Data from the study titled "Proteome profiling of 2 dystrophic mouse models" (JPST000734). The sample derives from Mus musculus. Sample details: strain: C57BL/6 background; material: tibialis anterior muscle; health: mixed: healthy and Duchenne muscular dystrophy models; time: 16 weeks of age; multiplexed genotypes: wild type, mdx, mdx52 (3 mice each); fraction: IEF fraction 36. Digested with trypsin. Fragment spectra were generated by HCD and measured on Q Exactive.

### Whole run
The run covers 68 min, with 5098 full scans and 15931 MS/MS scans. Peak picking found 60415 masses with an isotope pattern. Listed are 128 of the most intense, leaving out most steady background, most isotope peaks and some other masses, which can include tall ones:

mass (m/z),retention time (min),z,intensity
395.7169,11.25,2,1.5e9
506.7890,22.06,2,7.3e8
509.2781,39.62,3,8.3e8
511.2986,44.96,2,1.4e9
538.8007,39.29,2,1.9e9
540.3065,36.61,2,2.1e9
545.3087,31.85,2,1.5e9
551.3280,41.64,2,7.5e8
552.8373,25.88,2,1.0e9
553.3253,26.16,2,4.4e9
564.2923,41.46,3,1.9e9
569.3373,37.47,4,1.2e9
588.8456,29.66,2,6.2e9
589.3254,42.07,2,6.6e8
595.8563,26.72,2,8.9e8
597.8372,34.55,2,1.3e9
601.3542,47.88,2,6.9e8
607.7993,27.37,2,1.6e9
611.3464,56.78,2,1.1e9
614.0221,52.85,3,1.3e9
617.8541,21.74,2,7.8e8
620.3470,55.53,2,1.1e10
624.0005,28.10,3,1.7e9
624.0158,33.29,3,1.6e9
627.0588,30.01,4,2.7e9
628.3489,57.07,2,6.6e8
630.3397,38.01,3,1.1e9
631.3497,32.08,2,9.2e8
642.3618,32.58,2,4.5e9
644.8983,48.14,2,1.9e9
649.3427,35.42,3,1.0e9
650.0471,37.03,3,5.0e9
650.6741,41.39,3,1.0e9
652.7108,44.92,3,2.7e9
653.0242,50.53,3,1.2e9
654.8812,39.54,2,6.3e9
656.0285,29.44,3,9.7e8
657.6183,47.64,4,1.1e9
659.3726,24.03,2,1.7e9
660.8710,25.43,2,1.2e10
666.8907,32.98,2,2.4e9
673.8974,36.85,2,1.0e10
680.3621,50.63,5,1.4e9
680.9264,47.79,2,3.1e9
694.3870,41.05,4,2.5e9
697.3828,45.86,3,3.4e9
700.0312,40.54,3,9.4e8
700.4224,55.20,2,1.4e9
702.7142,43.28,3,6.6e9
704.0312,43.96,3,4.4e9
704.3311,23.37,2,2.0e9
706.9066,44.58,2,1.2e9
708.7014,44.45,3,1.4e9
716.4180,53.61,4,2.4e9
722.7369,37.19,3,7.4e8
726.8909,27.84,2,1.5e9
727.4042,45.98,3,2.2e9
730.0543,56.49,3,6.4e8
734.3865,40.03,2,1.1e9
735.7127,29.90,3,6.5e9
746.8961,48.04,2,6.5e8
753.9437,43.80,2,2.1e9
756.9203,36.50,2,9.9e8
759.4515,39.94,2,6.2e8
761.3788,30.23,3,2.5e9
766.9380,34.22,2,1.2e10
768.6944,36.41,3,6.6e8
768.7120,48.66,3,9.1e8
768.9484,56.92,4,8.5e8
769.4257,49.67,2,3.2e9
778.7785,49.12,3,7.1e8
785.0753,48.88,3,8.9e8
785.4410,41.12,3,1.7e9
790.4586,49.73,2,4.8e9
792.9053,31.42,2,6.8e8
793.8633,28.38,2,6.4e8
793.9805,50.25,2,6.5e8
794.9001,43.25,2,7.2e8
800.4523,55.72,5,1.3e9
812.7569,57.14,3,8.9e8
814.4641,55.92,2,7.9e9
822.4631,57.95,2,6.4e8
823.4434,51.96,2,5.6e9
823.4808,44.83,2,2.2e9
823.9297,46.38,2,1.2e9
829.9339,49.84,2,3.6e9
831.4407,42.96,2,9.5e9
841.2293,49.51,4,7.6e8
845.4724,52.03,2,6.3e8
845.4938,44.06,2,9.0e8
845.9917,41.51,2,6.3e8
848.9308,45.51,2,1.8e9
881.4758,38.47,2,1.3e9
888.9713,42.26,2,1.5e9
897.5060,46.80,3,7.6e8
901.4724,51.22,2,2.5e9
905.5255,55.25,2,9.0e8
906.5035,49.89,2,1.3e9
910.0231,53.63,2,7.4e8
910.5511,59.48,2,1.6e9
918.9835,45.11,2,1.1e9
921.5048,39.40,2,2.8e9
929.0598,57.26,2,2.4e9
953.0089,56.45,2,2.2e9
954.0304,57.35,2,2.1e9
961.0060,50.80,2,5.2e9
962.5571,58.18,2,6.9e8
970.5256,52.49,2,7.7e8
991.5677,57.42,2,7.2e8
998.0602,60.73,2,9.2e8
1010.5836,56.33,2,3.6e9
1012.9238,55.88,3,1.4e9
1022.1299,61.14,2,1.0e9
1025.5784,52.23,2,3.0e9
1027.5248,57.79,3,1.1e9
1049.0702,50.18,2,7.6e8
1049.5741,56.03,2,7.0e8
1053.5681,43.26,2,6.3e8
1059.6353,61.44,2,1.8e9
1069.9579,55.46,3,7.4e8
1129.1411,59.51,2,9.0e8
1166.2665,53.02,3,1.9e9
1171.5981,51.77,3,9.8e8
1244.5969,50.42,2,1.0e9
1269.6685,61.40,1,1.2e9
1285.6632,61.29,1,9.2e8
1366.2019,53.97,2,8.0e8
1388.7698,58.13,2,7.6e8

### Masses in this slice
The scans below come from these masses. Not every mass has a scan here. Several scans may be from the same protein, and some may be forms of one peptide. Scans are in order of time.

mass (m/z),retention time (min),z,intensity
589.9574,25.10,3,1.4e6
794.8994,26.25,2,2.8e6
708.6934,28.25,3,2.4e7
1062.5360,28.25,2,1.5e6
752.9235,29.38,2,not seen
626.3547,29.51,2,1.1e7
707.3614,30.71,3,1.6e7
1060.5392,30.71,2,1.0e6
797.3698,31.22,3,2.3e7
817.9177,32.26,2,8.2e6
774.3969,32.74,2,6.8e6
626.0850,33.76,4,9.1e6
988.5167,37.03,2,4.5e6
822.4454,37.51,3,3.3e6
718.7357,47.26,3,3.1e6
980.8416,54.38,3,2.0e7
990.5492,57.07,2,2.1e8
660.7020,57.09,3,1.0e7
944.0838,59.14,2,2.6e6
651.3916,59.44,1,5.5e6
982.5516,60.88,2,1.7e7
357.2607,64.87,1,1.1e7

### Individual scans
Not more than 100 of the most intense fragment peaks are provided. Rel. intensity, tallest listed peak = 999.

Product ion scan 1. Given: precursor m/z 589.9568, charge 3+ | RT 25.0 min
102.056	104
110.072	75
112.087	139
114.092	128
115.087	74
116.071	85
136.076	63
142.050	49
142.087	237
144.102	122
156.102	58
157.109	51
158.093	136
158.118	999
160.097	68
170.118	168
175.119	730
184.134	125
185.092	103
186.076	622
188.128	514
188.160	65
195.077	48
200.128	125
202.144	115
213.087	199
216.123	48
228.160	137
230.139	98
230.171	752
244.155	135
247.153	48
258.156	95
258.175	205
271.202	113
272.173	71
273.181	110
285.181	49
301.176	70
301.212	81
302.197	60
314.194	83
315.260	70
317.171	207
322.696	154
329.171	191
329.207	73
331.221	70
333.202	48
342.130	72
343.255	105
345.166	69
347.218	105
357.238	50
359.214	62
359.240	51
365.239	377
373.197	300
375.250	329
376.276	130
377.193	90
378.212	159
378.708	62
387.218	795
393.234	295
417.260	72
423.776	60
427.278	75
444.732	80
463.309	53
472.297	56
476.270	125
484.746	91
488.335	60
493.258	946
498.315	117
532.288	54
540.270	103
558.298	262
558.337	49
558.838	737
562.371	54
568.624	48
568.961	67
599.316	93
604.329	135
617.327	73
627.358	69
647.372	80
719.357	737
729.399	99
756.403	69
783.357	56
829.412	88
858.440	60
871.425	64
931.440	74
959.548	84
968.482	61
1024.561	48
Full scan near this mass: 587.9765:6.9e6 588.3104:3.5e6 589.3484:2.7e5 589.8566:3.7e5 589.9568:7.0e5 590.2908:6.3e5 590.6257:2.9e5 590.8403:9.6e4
Ranked matches:
1. (+229.16)-YM(+15.99)QDPDEEALRR, firm, 99%
Source protein: LIM domain-binding protein 3 (Ldb3, Q9JKS4)
Ions assigned: 493.258: y8++ | 387.218: y6++ | 230.171: whole tag | 719.357: b4-CH4SO | 175.119: y1 | 365.239: a1 | 393.234: b1 | 258.175: y4++ | 378.212: y6-H2O++ | 322.696: y5++ | 112.087: immonium R-NH3 | 158.093: y1-NH3 | 604.329: b3-CH4SO | 476.270: b2-CH4SO | 498.315: y4-NH3 | 102.056: immonium E | 540.270: b2 | 484.746: y8-NH3++ | 314.194: y2-NH3 | 444.732: y7++ | 427.278: y3-NH3 | 931.440: b6-CH4SO | 342.130: int PDE | 331.221: y2 | 627.358: y5-NH3 | 756.403: y6-NH3 | 568.961: p-CH4SO+++ iso1 | 871.425: y7-NH3 | 136.076: immonium Y | 378.708: y6-NH3++ | 968.482: y8-NH3 | 783.357: b4 | 157.109: y1-H2O | 568.624: p-CH4SO+++

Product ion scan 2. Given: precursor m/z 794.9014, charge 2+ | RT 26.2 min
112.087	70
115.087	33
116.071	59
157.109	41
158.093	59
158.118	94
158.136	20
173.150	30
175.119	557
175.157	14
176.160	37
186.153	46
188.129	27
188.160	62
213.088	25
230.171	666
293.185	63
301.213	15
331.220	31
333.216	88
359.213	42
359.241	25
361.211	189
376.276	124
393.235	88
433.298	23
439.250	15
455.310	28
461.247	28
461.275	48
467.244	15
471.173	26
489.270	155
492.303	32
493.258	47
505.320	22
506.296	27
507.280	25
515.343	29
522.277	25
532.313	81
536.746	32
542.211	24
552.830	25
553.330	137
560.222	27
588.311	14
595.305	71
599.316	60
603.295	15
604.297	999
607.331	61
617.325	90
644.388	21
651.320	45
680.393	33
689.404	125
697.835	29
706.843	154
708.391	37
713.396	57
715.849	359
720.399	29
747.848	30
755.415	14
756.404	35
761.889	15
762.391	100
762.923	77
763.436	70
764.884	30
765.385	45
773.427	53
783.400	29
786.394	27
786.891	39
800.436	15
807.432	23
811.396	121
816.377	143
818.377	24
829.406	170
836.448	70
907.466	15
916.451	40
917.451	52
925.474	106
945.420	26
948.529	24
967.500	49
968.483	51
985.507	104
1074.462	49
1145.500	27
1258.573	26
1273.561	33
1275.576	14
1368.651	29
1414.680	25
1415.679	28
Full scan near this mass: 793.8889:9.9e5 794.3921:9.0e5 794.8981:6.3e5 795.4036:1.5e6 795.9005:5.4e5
Compared with scan 1, the neutral mass is about 179.06 Da lighter. Shared peaks include scan 1's y1, y2 and y8++. Shifted by that mass: that scan's b2 to 361.211 (b1 here), b4 to 604.297 (b3 here).
Ranked matches:
1. (+229.16)-MQDPDEEALRR, firm, 99%
Source protein: LIM domain-binding protein 3 (Ldb3, Q9JKS4)
Ions assigned: 604.297: b3 | 230.171: whole tag | 175.119: y1 | 361.211: b1 | 489.270: b2 | 816.377: b5 | 985.507: y8 | 333.216: a1 | 112.087: immonium R-NH3 | 158.093: y1-NH3 | 773.427: y6 | 968.483: y8-NH3 | 1074.462: b7 | 967.500: y8-H2O | 461.275: a2 | 493.258: y8++ | 157.109: y1-H2O | 786.891: p-NH3++ iso1 | 756.404: y6-NH3 | 331.220: y2 | 515.343: y4 | 1415.679: b10 iso1 | 786.394: p-NH3++ | 1145.500: b8 | 471.173: int PDEE | 945.420: b6 | 1258.573: b9 | 1414.680: b10 | 542.211: int PDEEA | 644.388: y5 | 755.415: y6-H2O

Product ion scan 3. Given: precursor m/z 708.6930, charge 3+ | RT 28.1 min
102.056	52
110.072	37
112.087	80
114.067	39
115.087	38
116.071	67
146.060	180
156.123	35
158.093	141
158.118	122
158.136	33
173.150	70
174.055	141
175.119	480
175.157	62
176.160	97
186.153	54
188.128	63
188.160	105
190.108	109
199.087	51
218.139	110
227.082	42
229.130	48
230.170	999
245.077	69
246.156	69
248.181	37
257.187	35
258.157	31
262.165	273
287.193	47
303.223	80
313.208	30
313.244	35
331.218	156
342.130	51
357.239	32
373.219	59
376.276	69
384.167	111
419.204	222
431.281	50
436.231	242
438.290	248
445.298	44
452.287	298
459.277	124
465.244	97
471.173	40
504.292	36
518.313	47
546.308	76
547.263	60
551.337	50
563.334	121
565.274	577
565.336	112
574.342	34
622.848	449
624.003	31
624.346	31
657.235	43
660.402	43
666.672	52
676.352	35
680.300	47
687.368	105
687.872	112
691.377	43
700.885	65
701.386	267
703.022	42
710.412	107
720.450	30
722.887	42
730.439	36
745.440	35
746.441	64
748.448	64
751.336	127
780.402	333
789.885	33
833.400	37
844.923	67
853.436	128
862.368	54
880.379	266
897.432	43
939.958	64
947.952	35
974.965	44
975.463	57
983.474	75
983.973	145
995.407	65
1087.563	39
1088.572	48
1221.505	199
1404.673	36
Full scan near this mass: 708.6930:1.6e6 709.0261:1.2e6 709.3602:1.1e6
Ranked matches:
1. (+229.16)-TQSK(+229.16)PEDEADEW(+3.99)AR, good, 90%
Source protein: LIM domain-binding protein 3 (Ldb3, Q9JKS4)
Ions assigned: 230.170: whole tag | 565.274: y4 | 175.119: y1 | 622.848: b7++ | 780.402: b10++ | 452.287: b4++ | 880.379: y7 | 436.231: y3 | 419.204: y3-NH3 | 1221.505: y10 | 331.218: b1 | 158.093: y1-NH3 | 751.336: y6 | 459.277: b2 | 687.872: b8++ iso1 | 565.336: b6++ | 687.368: b8++ | 303.223: a1 | 112.087: immonium R-NH3 | 546.308: b3 | 245.077: int ED | 246.156: y2 | 844.923: b11++ | 995.407: y8 | 939.958: b12++ | 547.263: y4-H2O | 862.368: y7-H2O | 102.056: immonium E | 342.130: int PED | 431.281: a2 | 229.130: y2-NH3 | 680.300: y5 | 518.313: a3 | 445.298: int SK(+229.16) | 897.432: y13++ | 657.235: int PEDEAD | 703.022: p-NH3+++ | 722.887: b9++ | 471.173: int PEDE | 833.400: y12++ | 789.885: y11++

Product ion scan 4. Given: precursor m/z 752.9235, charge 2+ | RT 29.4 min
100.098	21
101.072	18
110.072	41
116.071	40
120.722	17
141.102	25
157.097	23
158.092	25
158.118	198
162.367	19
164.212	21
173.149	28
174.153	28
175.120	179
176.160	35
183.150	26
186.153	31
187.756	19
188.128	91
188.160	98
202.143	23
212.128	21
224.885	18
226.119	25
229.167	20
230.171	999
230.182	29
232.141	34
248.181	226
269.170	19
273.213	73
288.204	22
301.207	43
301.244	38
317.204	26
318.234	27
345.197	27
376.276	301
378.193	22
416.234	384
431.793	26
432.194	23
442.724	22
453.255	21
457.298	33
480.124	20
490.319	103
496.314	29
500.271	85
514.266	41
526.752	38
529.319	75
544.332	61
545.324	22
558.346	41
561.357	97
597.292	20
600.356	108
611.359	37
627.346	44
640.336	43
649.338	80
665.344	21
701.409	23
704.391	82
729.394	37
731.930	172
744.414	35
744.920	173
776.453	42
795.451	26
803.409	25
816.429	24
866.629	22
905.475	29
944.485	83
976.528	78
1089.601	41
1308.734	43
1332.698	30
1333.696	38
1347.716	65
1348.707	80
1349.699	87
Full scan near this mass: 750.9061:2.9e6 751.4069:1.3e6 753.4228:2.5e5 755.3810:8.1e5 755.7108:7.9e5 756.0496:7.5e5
Ranked matches:
1. (+229.16)-ADIAESQANK(+229.16), fair, 75%
Ions assigned: 230.171: whole tag | 416.234: b2 | 376.276: y1 | 600.356: b4 | 490.319: y2 | 561.357: y3 | 944.485: b7 | 976.528: y7 | 529.319: b3 | 273.213: a1 | 544.332: y3-NH3 | 301.207: b1 | 776.453: y5 | 1089.601: y8 | 729.394: b5 | 744.414: p-NH3++ | 816.429: b6 | 101.072: immonium Q

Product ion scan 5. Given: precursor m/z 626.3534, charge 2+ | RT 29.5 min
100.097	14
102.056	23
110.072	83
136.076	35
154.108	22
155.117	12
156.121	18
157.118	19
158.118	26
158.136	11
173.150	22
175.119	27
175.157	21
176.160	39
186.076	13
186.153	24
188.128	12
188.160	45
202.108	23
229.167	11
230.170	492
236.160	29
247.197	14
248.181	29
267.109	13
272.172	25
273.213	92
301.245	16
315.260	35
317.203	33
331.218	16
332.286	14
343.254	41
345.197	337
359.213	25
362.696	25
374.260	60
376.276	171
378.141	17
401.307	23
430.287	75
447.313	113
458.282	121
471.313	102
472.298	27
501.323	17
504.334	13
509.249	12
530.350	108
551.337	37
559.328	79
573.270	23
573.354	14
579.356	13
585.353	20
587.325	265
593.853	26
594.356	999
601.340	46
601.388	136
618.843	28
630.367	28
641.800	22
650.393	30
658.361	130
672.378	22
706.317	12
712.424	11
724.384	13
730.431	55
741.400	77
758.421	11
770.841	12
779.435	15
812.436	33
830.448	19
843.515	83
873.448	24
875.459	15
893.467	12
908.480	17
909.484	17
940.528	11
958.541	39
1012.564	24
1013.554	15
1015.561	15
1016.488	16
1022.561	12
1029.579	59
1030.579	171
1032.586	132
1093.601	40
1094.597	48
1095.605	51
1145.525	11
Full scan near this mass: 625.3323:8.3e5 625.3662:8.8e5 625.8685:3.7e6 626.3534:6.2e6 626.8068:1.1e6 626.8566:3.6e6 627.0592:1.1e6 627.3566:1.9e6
Ranked matches:
1. (+229.16)-DLEAM(+15.99)AK(+229.16), firm, 98%
Source protein: Surfeit locus protein 1 (Surf1, P09925)
Ions assigned: 594.356: p-CH4SO++ | 230.170: whole tag | 345.197: b1 | 587.325: b3 | 376.276: y1 | 601.388: y4-CH4SO | 658.361: b4 | 458.282: b2 | 447.313: y2 | 530.350: y3-CH4SO | 843.515: y6-CH4SO | 559.328: a3 | 741.400: b5-CH4SO | 430.287: a2 | 730.431: y5-CH4SO | 317.203: a1 | 812.436: b6-CH4SO | 630.367: a4 | 102.056: immonium E

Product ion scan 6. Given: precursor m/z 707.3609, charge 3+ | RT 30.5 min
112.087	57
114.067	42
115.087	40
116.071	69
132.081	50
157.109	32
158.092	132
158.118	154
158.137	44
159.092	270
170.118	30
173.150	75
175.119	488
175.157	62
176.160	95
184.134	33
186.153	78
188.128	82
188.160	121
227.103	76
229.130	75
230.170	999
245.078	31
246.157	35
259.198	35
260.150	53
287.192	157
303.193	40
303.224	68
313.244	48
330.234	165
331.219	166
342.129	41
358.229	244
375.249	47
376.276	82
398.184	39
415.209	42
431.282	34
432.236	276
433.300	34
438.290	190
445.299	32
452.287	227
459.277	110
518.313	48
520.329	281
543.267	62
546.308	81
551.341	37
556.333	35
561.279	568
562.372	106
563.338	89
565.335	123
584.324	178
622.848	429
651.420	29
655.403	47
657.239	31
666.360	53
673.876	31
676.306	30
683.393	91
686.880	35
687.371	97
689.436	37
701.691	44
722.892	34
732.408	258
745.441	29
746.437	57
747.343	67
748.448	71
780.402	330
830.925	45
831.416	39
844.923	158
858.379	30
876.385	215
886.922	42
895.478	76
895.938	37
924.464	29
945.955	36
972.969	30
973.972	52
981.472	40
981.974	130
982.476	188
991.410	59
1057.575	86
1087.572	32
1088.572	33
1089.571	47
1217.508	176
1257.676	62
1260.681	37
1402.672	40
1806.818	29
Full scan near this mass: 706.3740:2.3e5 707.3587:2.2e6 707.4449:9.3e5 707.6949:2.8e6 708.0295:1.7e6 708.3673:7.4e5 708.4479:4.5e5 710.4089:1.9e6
Compared with scan 3, this peptide measures about 4.00 Da lighter. Shared peaks include that scan's b6++, b7++, b8++, b9++, b10++, b11++, y1 and y2. Moved by the same mass: that scan's y3 to 432.236, y4 to 561.279, y5 to 676.306, y6 to 747.343, y7 to 876.385.
Ranked matches:
1. (+229.16)-TQSK(+229.16)PEDEADEWAR, firm, 99%
Source protein: LIM domain-binding protein 3 (Ldb3, Q9JKS4)
Ions assigned: 230.170: whole tag | 561.279: y4 | 175.119: y1 | 622.848: b7++ | 780.402: b10++ | 432.236: y3 | 159.092: immonium W | 452.287: b4++ | 876.385: y7 | 1217.508: y10 | 331.219: b1 | 844.923: b11++ | 158.092: y1-NH3 | 565.335: b6++ | 459.277: b2 | 687.371: b8++ | 546.308: b3 | 227.103: int PE | 229.130: y2-NH3 | 303.224: a1 | 747.343: y6 | 543.267: y4-H2O | 991.410: y8 | 112.087: immonium R-NH3 | 518.313: a3 | 701.691: p-NH3+++ | 415.209: y3-NH3 | 886.922: y13-NH3++ | 342.129: int PED | 246.157: y2 | 556.333: b6-H2O++ | 722.892: b9++ | 431.282: a2 | 445.299: int SK(+229.16) | 157.109: y1-H2O | 245.078: int ED | 657.239: int PEDEAD | 858.379: y7-H2O | 676.306: y5
Further peaks fit a co-eluting peptide: (+229.16)-GAPEVPDSGK(+229.16)/2 at m/z 707.90, with 358.229: b2 | 376.276: y1 | 433.300: y2 | 520.329: y3 | 584.324: b4 | 683.393: b5 | 732.408: y5 | 895.478: b7 | 1057.575: y8

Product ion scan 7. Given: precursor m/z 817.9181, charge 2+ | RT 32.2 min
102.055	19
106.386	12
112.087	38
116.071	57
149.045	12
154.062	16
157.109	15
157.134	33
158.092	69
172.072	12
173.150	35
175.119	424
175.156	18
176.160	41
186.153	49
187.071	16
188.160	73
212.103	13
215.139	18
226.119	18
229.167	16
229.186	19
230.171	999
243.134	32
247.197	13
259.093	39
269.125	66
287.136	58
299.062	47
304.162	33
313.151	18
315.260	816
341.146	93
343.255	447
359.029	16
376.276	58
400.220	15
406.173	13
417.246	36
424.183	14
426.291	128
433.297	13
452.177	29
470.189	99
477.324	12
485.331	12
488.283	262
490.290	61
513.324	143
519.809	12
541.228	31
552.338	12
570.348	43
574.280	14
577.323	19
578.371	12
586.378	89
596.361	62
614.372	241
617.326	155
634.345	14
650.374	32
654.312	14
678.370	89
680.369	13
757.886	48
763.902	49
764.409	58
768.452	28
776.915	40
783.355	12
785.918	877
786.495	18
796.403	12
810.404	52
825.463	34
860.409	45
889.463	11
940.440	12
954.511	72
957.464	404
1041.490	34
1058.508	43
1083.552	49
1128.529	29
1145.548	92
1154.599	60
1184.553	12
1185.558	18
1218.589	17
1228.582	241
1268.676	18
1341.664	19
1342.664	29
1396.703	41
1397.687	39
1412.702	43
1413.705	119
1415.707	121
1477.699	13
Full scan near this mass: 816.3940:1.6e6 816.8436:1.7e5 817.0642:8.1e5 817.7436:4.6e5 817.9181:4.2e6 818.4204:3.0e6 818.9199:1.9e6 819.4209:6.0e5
Ranked matches:
1. (+229.16)-IM(+15.99)STPGGEEAIER, firm, 99%
Source protein: Kinesin-like protein KIF1B (Kif1b, Q60575)
Ions assigned: 230.171: whole tag | 785.918: p-CH4SO++ | 315.260: a1 | 343.255: b1 | 175.119: y1 | 957.464: y9 | 488.283: y4 | 1228.582: y12-CH4SO | 614.372: b4-CH4SO | 617.326: y5 | 513.324: b3-CH4SO | 426.291: b2-CH4SO | 470.189: int PGGEE | 341.146: int PGGE | 1145.548: y11 | 678.370: b4 | 954.511: b8-CH4SO | 158.092: y1-NH3 | 490.290: b2 | 287.136: y2-NH3 | 1083.552: b9-CH4SO | 860.409: y8 | 1058.508: y10 | 112.087: immonium R-NH3 | 417.246: y3 | 825.463: b7-CH4SO | 1041.490: y10-NH3 | 304.162: y2 | 650.374: a4 | 541.228: int PGGEEA | 577.323: b3 | 102.055: immonium E | 313.151: int TPGG | 1218.589: b10 | 400.220: y3-NH3 | 157.109: y1-H2O | 212.103: int PGG | 940.440: y9-NH3 | 889.463: b7

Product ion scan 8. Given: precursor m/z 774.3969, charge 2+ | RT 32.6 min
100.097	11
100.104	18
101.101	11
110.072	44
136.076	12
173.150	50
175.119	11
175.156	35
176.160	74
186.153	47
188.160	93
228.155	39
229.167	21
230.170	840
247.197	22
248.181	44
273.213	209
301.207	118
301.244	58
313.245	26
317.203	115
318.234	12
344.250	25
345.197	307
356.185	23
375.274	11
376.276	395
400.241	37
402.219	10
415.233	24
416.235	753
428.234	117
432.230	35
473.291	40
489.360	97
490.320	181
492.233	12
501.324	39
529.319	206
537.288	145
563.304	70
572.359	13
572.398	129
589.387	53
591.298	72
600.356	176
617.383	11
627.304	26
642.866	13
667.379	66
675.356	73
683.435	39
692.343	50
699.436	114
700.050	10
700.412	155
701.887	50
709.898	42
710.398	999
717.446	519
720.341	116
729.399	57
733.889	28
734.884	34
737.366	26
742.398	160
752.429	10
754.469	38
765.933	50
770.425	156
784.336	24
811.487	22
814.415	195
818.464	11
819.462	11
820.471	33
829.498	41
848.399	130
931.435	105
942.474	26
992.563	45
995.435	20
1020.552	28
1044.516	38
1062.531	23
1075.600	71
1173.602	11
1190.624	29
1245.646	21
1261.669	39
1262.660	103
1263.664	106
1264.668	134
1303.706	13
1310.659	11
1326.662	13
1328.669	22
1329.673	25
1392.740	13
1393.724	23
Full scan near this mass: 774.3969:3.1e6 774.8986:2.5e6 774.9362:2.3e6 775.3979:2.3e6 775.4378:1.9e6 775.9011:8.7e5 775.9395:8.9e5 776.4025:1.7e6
Ranked matches:
1. (+229.16)-DM(+15.99)YEQM(+15.99)LK(+229.16), good, 90%
Source protein: Acetyl-CoA carboxylase 2 (Acacb, E9Q4Z2)
Ions assigned: 230.170: whole tag | 376.276: y1 | 345.197: b1 | 742.398: p-CH4SO++ | 848.399: b5-CH4SO | 572.398: y3-CH4SO | 428.234: b2-CH4SO | 720.341: b4-CH4SO | 317.203: a1 | 489.360: y2 | 591.298: b3-CH4SO | 992.563: y6-CH4SO | 829.498: y5-CH4SO | 627.304: a3 | 784.336: b4 | 995.435: b6-CH4SO | 136.076: immonium Y | 492.233: b2

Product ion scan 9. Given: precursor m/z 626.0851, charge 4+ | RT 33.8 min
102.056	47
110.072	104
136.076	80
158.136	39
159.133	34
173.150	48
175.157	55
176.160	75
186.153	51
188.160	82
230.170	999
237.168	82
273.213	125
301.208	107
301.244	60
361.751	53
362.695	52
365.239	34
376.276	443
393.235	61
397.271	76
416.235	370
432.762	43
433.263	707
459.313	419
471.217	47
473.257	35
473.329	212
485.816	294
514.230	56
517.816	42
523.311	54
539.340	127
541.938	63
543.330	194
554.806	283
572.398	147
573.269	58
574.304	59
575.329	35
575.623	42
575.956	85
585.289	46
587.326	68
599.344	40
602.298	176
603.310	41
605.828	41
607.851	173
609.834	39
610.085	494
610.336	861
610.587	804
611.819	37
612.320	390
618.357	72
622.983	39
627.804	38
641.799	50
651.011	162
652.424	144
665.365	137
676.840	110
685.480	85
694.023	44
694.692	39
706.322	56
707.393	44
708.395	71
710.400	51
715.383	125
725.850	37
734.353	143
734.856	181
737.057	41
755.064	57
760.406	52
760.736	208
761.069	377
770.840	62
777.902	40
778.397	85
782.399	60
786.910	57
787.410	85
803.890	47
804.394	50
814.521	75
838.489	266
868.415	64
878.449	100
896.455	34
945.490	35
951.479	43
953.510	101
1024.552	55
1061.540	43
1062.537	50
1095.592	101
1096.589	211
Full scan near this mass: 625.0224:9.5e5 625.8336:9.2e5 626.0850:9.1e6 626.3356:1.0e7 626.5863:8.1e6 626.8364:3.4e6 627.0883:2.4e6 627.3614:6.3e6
Ranked matches:
1. (+229.16)-YK(+229.16)DQDDEDRELIM(+15.99)K(+229.16), firm, 99%
Source protein: Ribosome quality control complex subunit NEMF (Nemf, Q8CCP0)
Ions assigned: 230.170: whole tag | 610.336: p-CH4SO++++ iso1 | 610.587: p-CH4SO++++ iso2 | 433.263: b3++ | 610.085: p-CH4SO++++ | 376.276: y1 | 459.313: y2-CH4SO | 612.320: b6++ | 485.816: y6-CH4SO++ | 554.806: b5++ | 543.330: y7-CH4SO++ | 734.856: b8++ iso1 | 572.398: y3-CH4SO | 734.353: b8++ | 676.840: b7++ | 685.480: y4-CH4SO | 136.076: immonium Y | 814.521: y5-CH4SO | 868.415: b10-NH3++ | 541.938: b9+++ | 393.235: b1 | 523.311: y2 | 804.394: b9-NH3++ iso1 | 102.056: immonium E | 803.890: b9-NH3++ | 517.816: y6++ | 603.310: b6-H2O++ | 575.329: y7++ | 365.239: a1

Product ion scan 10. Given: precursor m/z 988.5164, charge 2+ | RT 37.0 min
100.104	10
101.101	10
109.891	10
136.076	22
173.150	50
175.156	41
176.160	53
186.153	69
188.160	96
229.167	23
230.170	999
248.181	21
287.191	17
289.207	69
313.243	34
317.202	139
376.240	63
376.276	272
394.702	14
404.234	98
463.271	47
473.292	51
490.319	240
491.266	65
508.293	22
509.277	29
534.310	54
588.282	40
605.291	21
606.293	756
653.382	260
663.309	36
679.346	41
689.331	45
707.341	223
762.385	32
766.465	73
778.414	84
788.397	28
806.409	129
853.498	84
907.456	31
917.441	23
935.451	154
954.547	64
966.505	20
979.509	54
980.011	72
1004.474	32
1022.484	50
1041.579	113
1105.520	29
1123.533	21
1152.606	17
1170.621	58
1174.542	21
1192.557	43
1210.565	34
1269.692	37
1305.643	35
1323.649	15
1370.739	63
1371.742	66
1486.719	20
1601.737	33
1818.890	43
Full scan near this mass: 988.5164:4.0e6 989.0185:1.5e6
Ranked matches:
1. (+229.16)-SSSN(+0.98)TVESTSLYNK(+229.16), firm, 99%
Source protein: Bifunctional glutamate/proline--tRNA ligase (Eprs1, Q8CGC7)
Ions assigned: 230.170: whole tag | 606.293: b4 | 376.276: y1 | 653.382: y3 | 490.319: y2 | 707.341: b5 | 935.451: b7 | 317.202: b1 | 806.409: b6 | 1041.579: y7 | 404.234: b2 | 778.414: a6 | 853.498: y5 | 766.465: y4 | 980.011: p-NH3++ | 289.207: a1 | 1371.742: y10 iso1 | 491.266: b3 | 954.547: y6 | 376.240: a2 | 1370.739: y10 | 1170.621: y8 | 979.509: p-H2O++ | 473.292: y2-NH3 | 1022.484: b8 | 463.271: a3 | 689.331: b5-H2O | 1192.557: b10-H2O | 679.346: a5 | 588.282: b4-H2O | 1269.692: y9 | 1305.643: b11-H2O | 1210.565: b10 | 1004.474: b8-H2O | 907.456: a7 | 1105.520: b9-H2O | 788.397: b6-H2O | 917.441: b7-H2O | 136.076: immonium Y | 1123.533: b9 | 1486.719: b12 | 1152.606: y8-H2O | 1323.649: b11

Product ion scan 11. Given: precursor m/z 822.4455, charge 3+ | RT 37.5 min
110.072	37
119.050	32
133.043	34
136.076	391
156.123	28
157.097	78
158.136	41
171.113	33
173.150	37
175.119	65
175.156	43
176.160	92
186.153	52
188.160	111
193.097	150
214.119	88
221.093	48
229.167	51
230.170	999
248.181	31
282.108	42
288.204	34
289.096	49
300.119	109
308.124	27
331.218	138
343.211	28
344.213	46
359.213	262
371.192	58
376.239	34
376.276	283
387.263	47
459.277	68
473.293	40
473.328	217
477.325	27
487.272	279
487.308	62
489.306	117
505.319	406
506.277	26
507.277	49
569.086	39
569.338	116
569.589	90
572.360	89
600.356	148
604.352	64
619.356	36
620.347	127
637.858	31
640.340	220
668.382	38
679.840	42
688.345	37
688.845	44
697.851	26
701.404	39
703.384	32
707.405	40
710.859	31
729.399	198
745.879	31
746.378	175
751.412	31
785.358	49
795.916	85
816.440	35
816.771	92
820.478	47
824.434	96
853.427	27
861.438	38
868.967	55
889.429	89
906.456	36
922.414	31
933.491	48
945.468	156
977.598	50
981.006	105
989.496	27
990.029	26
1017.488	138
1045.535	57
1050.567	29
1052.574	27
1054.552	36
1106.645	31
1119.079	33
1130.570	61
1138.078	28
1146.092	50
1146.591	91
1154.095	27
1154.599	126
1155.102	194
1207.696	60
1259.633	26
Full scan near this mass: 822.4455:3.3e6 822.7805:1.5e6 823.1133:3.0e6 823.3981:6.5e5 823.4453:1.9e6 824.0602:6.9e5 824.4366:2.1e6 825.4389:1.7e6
Ranked matches:
1. (+229.16)-EQLEC(+57.02)QLQTEK(+229.16)DEK(+229.16), firm, 99%
Source protein: Tax1-binding protein 1 homolog (Tax1bp1, Q3UKC1)
Ions assigned: 230.170: whole tag | 505.319: y2 | 376.276: y1 | 487.272: b2 | 359.213: b1 | 729.399: b4 | 600.356: b3 | 1017.488: b6 | 331.218: a1 | 620.347: y3 | 489.306: y4++ | 981.006: b12++ | 816.771: p-NH3+++ | 572.360: a3 | 889.429: b5 | 459.277: a2 | 604.352: y6++ | 487.308: y2-H2O | 1130.570: b7 | 1207.696: y6 | 371.192: int QLE | 1045.535: b13++ | 868.967: y10++ | 977.598: y4 | 933.491: y11++ | 701.404: a4 | 861.438: a5 | 668.382: y7++ | 816.440: p-H2O+++ | 133.043: immonium C(cam) | 703.384: int TEK(+229.16)D | 1106.645: y5 | 989.496: a6 | 990.029: y12++

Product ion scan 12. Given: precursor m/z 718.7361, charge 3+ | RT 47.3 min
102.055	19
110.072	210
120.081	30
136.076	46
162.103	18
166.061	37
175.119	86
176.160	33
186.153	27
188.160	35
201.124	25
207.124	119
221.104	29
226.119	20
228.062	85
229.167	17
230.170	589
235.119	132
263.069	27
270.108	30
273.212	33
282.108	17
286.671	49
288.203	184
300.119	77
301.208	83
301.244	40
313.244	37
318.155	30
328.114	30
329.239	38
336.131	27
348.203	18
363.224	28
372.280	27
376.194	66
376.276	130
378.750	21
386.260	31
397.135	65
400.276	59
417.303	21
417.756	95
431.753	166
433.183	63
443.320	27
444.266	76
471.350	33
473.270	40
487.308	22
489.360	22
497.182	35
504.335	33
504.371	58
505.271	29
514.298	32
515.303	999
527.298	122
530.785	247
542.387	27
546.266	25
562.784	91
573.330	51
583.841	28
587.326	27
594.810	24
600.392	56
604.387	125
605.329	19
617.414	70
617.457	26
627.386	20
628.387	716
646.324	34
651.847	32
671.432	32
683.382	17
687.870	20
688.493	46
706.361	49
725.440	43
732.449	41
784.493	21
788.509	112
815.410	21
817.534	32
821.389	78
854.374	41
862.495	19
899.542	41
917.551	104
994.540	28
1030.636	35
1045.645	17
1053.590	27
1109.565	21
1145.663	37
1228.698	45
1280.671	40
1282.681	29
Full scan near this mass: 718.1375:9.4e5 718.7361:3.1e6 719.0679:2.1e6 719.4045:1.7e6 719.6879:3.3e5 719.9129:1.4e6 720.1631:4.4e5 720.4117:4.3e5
Ranked matches:
1. (+229.16)-AVDIPHM(+15.99)DIEALK(+100.02)K(+229.16), fair, 75%
Source protein: Large ribosomal subunit protein uL1 (Rpl10a, P53026), if the peptide is right
Ions assigned: 515.303: b3 | 628.387: b4 | 230.170: whole tag | 110.072: immonium H | 431.753: b6++ | 235.119: int PH | 376.276: y1 | 604.387: y2 | 207.124: int PH-CO | 788.509: y4 | 917.551: y5 | 562.784: b8++ | 301.208: b1 | 400.276: b2 | 600.392: a4 | 573.330: y7++ | 1228.698: y8-CH4SO | 725.440: b5 | 899.542: y5-H2O | 1145.663: y7 | 1030.636: y6 | 497.182: int PHM(+15.99)D | 273.212: a1 | 505.271: b7++ | 263.069: int M(+15.99)D | 372.280: a2 | 487.308: a3 | 102.055: immonium E | 862.495: b6 | 348.203: int IPH

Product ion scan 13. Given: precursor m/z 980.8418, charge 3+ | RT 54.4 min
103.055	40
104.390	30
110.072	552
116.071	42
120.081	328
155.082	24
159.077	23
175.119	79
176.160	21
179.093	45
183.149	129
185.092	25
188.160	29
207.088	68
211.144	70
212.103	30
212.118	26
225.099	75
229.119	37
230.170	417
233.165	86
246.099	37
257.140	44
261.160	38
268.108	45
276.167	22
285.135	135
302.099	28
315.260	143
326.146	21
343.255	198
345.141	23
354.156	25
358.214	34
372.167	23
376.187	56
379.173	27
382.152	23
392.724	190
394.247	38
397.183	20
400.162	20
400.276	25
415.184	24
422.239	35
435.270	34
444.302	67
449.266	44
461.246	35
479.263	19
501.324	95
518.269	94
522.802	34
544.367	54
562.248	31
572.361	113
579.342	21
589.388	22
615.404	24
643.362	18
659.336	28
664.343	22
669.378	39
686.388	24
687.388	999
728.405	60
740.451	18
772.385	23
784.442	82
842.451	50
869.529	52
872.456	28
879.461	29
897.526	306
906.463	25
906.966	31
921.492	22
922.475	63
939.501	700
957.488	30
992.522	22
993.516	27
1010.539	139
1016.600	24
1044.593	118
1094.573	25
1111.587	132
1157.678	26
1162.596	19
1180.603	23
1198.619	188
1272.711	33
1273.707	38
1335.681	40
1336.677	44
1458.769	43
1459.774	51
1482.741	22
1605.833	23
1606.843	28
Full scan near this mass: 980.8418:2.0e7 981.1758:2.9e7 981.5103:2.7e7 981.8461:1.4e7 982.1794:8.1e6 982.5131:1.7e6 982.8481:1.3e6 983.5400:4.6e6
Ranked matches:
1. (+229.16)-ITGADPIFIDADFHSTAPGGPIGGQTR, firm, 99%
Source protein: Surfeit locus protein 1 (Surf1, P09925)
Ions assigned: 687.388: b5 | 939.501: y10 | 110.072: immonium H | 230.170: whole tag | 120.081: immonium F | 897.526: b7 | 343.255: b1 | 1198.619: y13 | 315.260: a1 | 1010.539: y11 | 285.135: int FH | 1111.587: y12 | 183.149: int PI-CO | 1044.593: b8 | 572.361: b4 | 501.324: b3 | 518.269: y5 | 233.165: int IF-CO | 784.442: b6 | 175.119: y1 | 225.099: int HS | 211.144: int PI | 207.088: int HS-H2O | 444.302: b2 | 922.475: y10-NH3 | 728.405: y7 | 376.187: int FID | 544.367: a4 | 869.529: a7 | 1459.774: b12 iso1 | 842.451: y9 | 1336.677: y14 iso1 | 257.140: int FH-CO | 1458.769: b12 | 1335.681: y14 | 669.378: b5-H2O | 1273.707: b10 iso1 | 261.160: int IF | 229.119: int ID | 422.239: int PGGPI | 461.246: y4 | 358.214: int PIF | 1272.711: b10 | 906.966: b15-H2O++ iso1 | 212.103: int PGG | 302.099: int DAD | 1606.843: b13 iso1 | 659.336: y14-H2O++ | 993.516: y11-NH3 | 1157.678: b9 | 354.156: int FHS-H2O | 906.463: b15-H2O++ | 155.082: int PG | 415.184: int IDAD | 1016.600: a8 | 372.167: int FHS | 1180.603: y13-H2O | 159.077: int TG | 1605.833: b13 | 345.141: int TGAD | 276.167: y2 | 992.522: y11-H2O | 1482.741: y15 | 921.492: y10-H2O | 326.146: int HST | 397.183: int HSTA | 400.162: int DFH | 479.263: int PGGPIG

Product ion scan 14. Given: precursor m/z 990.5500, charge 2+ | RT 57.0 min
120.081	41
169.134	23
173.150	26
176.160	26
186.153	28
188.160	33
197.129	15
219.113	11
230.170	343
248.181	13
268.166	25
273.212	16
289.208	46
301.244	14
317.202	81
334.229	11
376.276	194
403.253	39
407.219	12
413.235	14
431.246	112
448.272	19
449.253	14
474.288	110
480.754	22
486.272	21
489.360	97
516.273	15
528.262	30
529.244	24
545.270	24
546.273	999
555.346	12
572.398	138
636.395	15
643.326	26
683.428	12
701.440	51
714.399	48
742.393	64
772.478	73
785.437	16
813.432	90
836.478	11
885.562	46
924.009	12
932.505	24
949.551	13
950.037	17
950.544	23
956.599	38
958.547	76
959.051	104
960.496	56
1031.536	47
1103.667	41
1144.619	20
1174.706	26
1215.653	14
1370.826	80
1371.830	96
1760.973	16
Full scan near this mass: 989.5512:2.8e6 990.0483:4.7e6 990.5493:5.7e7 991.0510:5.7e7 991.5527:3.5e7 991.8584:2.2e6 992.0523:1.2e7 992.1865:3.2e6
Ranked matches:
1. (+229.16)-SNDPVAFALAEM(+15.99)LK(+229.16), firm, 99%
Source protein: Tropomodulin-1 (Tmod1, P49813)
Ions assigned: 546.273: b3 | 230.170: whole tag | 376.276: y1 | 572.398: y3-CH4SO | 431.246: b2 | 959.051: p-CH4SO++ iso1 | 489.360: y2 | 1371.830: y11-CH4SO iso1 | 813.432: b6 | 317.202: b1 | 1370.826: y11-CH4SO | 958.547: p-CH4SO++ | 772.478: y5-CH4SO | 742.393: b5 | 960.496: b7 | 701.440: y4-CH4SO | 714.399: a5 | 1031.536: b8 | 289.208: a1 | 885.562: y6-CH4SO | 120.081: immonium F | 1103.667: y8-CH4SO | 403.253: a2 | 956.599: y7-CH4SO | 528.262: b3-H2O | 1174.706: y9-CH4SO | 643.326: b4 | 268.166: int PVA | 932.505: a7 | 529.244: b3-NH3 | 169.134: int PV-CO | 486.272: int PVAFA | 1144.619: b9 | 785.437: a6 | 197.129: int PV | 636.395: y3 | 1215.653: b10 | 413.235: b2-H2O | 949.551: y6 | 219.113: int AF | 836.478: y5

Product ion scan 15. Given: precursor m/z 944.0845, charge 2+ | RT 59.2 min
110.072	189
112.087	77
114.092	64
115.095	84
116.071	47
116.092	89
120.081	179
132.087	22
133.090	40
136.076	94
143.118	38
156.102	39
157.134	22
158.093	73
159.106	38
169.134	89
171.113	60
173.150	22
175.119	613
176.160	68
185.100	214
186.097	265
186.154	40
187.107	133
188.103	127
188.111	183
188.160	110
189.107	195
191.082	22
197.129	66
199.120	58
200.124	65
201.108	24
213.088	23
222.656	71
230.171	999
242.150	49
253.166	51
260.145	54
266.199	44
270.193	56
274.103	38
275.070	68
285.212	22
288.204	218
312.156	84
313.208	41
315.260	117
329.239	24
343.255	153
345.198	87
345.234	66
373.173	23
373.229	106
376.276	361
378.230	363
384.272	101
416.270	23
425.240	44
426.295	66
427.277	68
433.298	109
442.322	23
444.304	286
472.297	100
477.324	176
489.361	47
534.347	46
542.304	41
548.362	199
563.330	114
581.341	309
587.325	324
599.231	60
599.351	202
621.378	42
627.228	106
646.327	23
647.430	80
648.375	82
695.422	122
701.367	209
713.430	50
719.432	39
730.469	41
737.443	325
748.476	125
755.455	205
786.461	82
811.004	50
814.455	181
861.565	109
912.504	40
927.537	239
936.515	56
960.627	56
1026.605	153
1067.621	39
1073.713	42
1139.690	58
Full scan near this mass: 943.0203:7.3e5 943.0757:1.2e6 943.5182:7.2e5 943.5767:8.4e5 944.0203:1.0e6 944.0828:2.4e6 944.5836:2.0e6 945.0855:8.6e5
Ranked matches:
1. (+229.16)-LEDNLLVLTVATK(+229.16), firm, 99%
Source protein: Procollagen-lysine,2-oxoglutarate 5-dioxygenase 1 (Plod1, Q9R0E2)
Ions assigned: 230.171: whole tag | 376.276: y1 | 587.325: b3 | 444.304: a2 | 927.537: b6 | 701.367: b4 | 548.362: y3 | 814.455: b5 | 477.324: y2 | 343.255: b1 | 1026.605: b7 | 748.476: y5 | 315.260: a1 | 861.565: y6 | 472.297: b2 | 786.461: a5 | 647.430: y4 | 1139.690: b8 | 960.627: y7 | 1073.713: y8 | 730.469: y5-H2O

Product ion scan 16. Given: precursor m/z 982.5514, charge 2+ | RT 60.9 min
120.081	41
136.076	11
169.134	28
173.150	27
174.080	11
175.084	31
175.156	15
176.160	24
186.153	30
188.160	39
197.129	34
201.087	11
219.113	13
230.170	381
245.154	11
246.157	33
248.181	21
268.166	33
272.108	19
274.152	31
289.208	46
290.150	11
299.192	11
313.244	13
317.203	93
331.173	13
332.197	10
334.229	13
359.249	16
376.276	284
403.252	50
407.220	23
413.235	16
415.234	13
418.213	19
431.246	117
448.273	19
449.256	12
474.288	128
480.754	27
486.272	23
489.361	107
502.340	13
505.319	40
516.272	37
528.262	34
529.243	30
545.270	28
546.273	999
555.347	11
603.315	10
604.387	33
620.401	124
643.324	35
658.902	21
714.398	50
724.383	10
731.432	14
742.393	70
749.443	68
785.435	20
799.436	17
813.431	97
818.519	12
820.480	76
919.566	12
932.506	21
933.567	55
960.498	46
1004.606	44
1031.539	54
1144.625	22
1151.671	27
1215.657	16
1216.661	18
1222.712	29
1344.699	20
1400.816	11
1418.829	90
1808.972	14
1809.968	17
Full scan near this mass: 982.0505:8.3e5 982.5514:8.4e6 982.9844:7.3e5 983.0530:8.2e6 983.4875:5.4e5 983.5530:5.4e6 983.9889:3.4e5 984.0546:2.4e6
Against scan 14, this peptide measures about 16.00 Da lighter. Recurring here: scan 14's b5, b6, b7, b8, b9, b10, y1 and y2. Shifted by that mass: that scan's y3 to 620.401, y5 to 820.480, y6 to 933.567.
Ranked matches:
1. (+229.16)-SNDPVAFALAEMLK(+229.16), firm, 99%
Source protein: Tropomodulin-1 (Tmod1, P49813)
Ions assigned: 546.273: b3 | 230.170: whole tag | 376.276: y1 | 620.401: y3 | 431.246: b2 | 489.361: y2 | 813.431: b6 | 317.203: b1 | 1418.829: y11 | 820.480: y5 | 742.393: b5 | 749.443: y4 | 933.567: y6 | 1031.539: b8 | 714.398: a5 | 403.252: a2 | 960.498: b7 | 289.208: a1 | 1004.606: y7 | 120.081: immonium F | 643.324: b4 | 528.262: b3-H2O | 197.129: int PV | 268.166: int PVA | 529.243: b3-NH3 | 1222.712: y9 | 169.134: int PV-CO | 1151.671: y8 | 486.272: int PVAFA | 1144.625: b9 | 932.506: a7 | 1344.699: b11 | 785.435: a6 | 1216.661: b10 iso1 | 413.235: b2-H2O | 1215.657: b10 | 359.249: y1-NH3 | 731.432: y4-H2O | 415.234: int PVAF | 219.113: int AF | 290.150: int AFA | 1400.816: y11-H2O | 201.087: int AE | 724.383: b5-H2O | 332.197: int FAL

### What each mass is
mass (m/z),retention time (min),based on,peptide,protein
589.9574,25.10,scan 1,(+229.16)-YM(+15.99)QDPDEEALRR,Ldb3
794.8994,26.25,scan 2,(+229.16)-MQDPDEEALRR,Ldb3
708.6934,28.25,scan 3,(+229.16)-TQSK(+229.16)PEDEADEW(+3.99)AR,Ldb3
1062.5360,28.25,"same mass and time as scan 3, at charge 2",(+229.16)-TQSK(+229.16)PEDEADEW(+3.99)AR,Ldb3
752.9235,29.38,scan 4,(+229.16)-ADIAESQANK(+229.16) (uncertain),-
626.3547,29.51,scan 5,(+229.16)-DLEAM(+15.99)AK(+229.16),Surf1
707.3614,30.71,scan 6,(+229.16)-TQSK(+229.16)PEDEADEWAR,Ldb3
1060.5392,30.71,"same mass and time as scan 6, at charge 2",(+229.16)-TQSK(+229.16)PEDEADEWAR,Ldb3
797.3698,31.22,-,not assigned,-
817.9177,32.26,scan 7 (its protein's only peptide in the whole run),(+229.16)-IM(+15.99)STPGGEEAIER,Kif1b (rests on one peptide)
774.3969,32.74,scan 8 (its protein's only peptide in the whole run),(+229.16)-DM(+15.99)YEQM(+15.99)LK(+229.16),Acacb (rests on one peptide)
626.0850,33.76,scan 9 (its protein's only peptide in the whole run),(+229.16)-YK(+229.16)DQDDEDRELIM(+15.99)K(+229.16),Nemf (rests on one peptide)
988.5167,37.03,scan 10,(+229.16)-SSSN(+0.98)TVESTSLYNK(+229.16),Eprs1
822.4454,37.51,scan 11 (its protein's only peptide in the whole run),(+229.16)-EQLEC(+57.02)QLQTEK(+229.16)DEK(+229.16),Tax1bp1 (rests on one peptide)
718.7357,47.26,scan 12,(+229.16)-AVDIPHM(+15.99)DIEALK(+100.02)K(+229.16) (uncertain),"Rpl10a, if the peptide is right"
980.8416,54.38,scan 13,(+229.16)-ITGADPIFIDADFHSTAPGGPIGGQTR,Surf1
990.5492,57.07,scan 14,(+229.16)-SNDPVAFALAEM(+15.99)LK(+229.16),Tmod1
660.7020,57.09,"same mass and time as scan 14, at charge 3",(+229.16)-SNDPVAFALAEM(+15.99)LK(+229.16),Tmod1
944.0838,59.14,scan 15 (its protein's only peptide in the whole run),(+229.16)-LEDNLLVLTVATK(+229.16),Plod1 (rests on one peptide)
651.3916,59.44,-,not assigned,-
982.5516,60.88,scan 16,(+229.16)-SNDPVAFALAEMLK(+229.16),Tmod1
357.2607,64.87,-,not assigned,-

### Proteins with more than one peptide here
- Scans 1, 2, 3 and 6: 3 peptides of LIM domain-binding protein 3 (Ldb3, Q9JKS4). These scans cover residues 249-262 and 283-294 of its 723 residues.
- Scans 5 and 13: 2 peptides of Surfeit locus protein 1 (Surf1, P09925). These scans cover residues 237-270 of its 306 residues.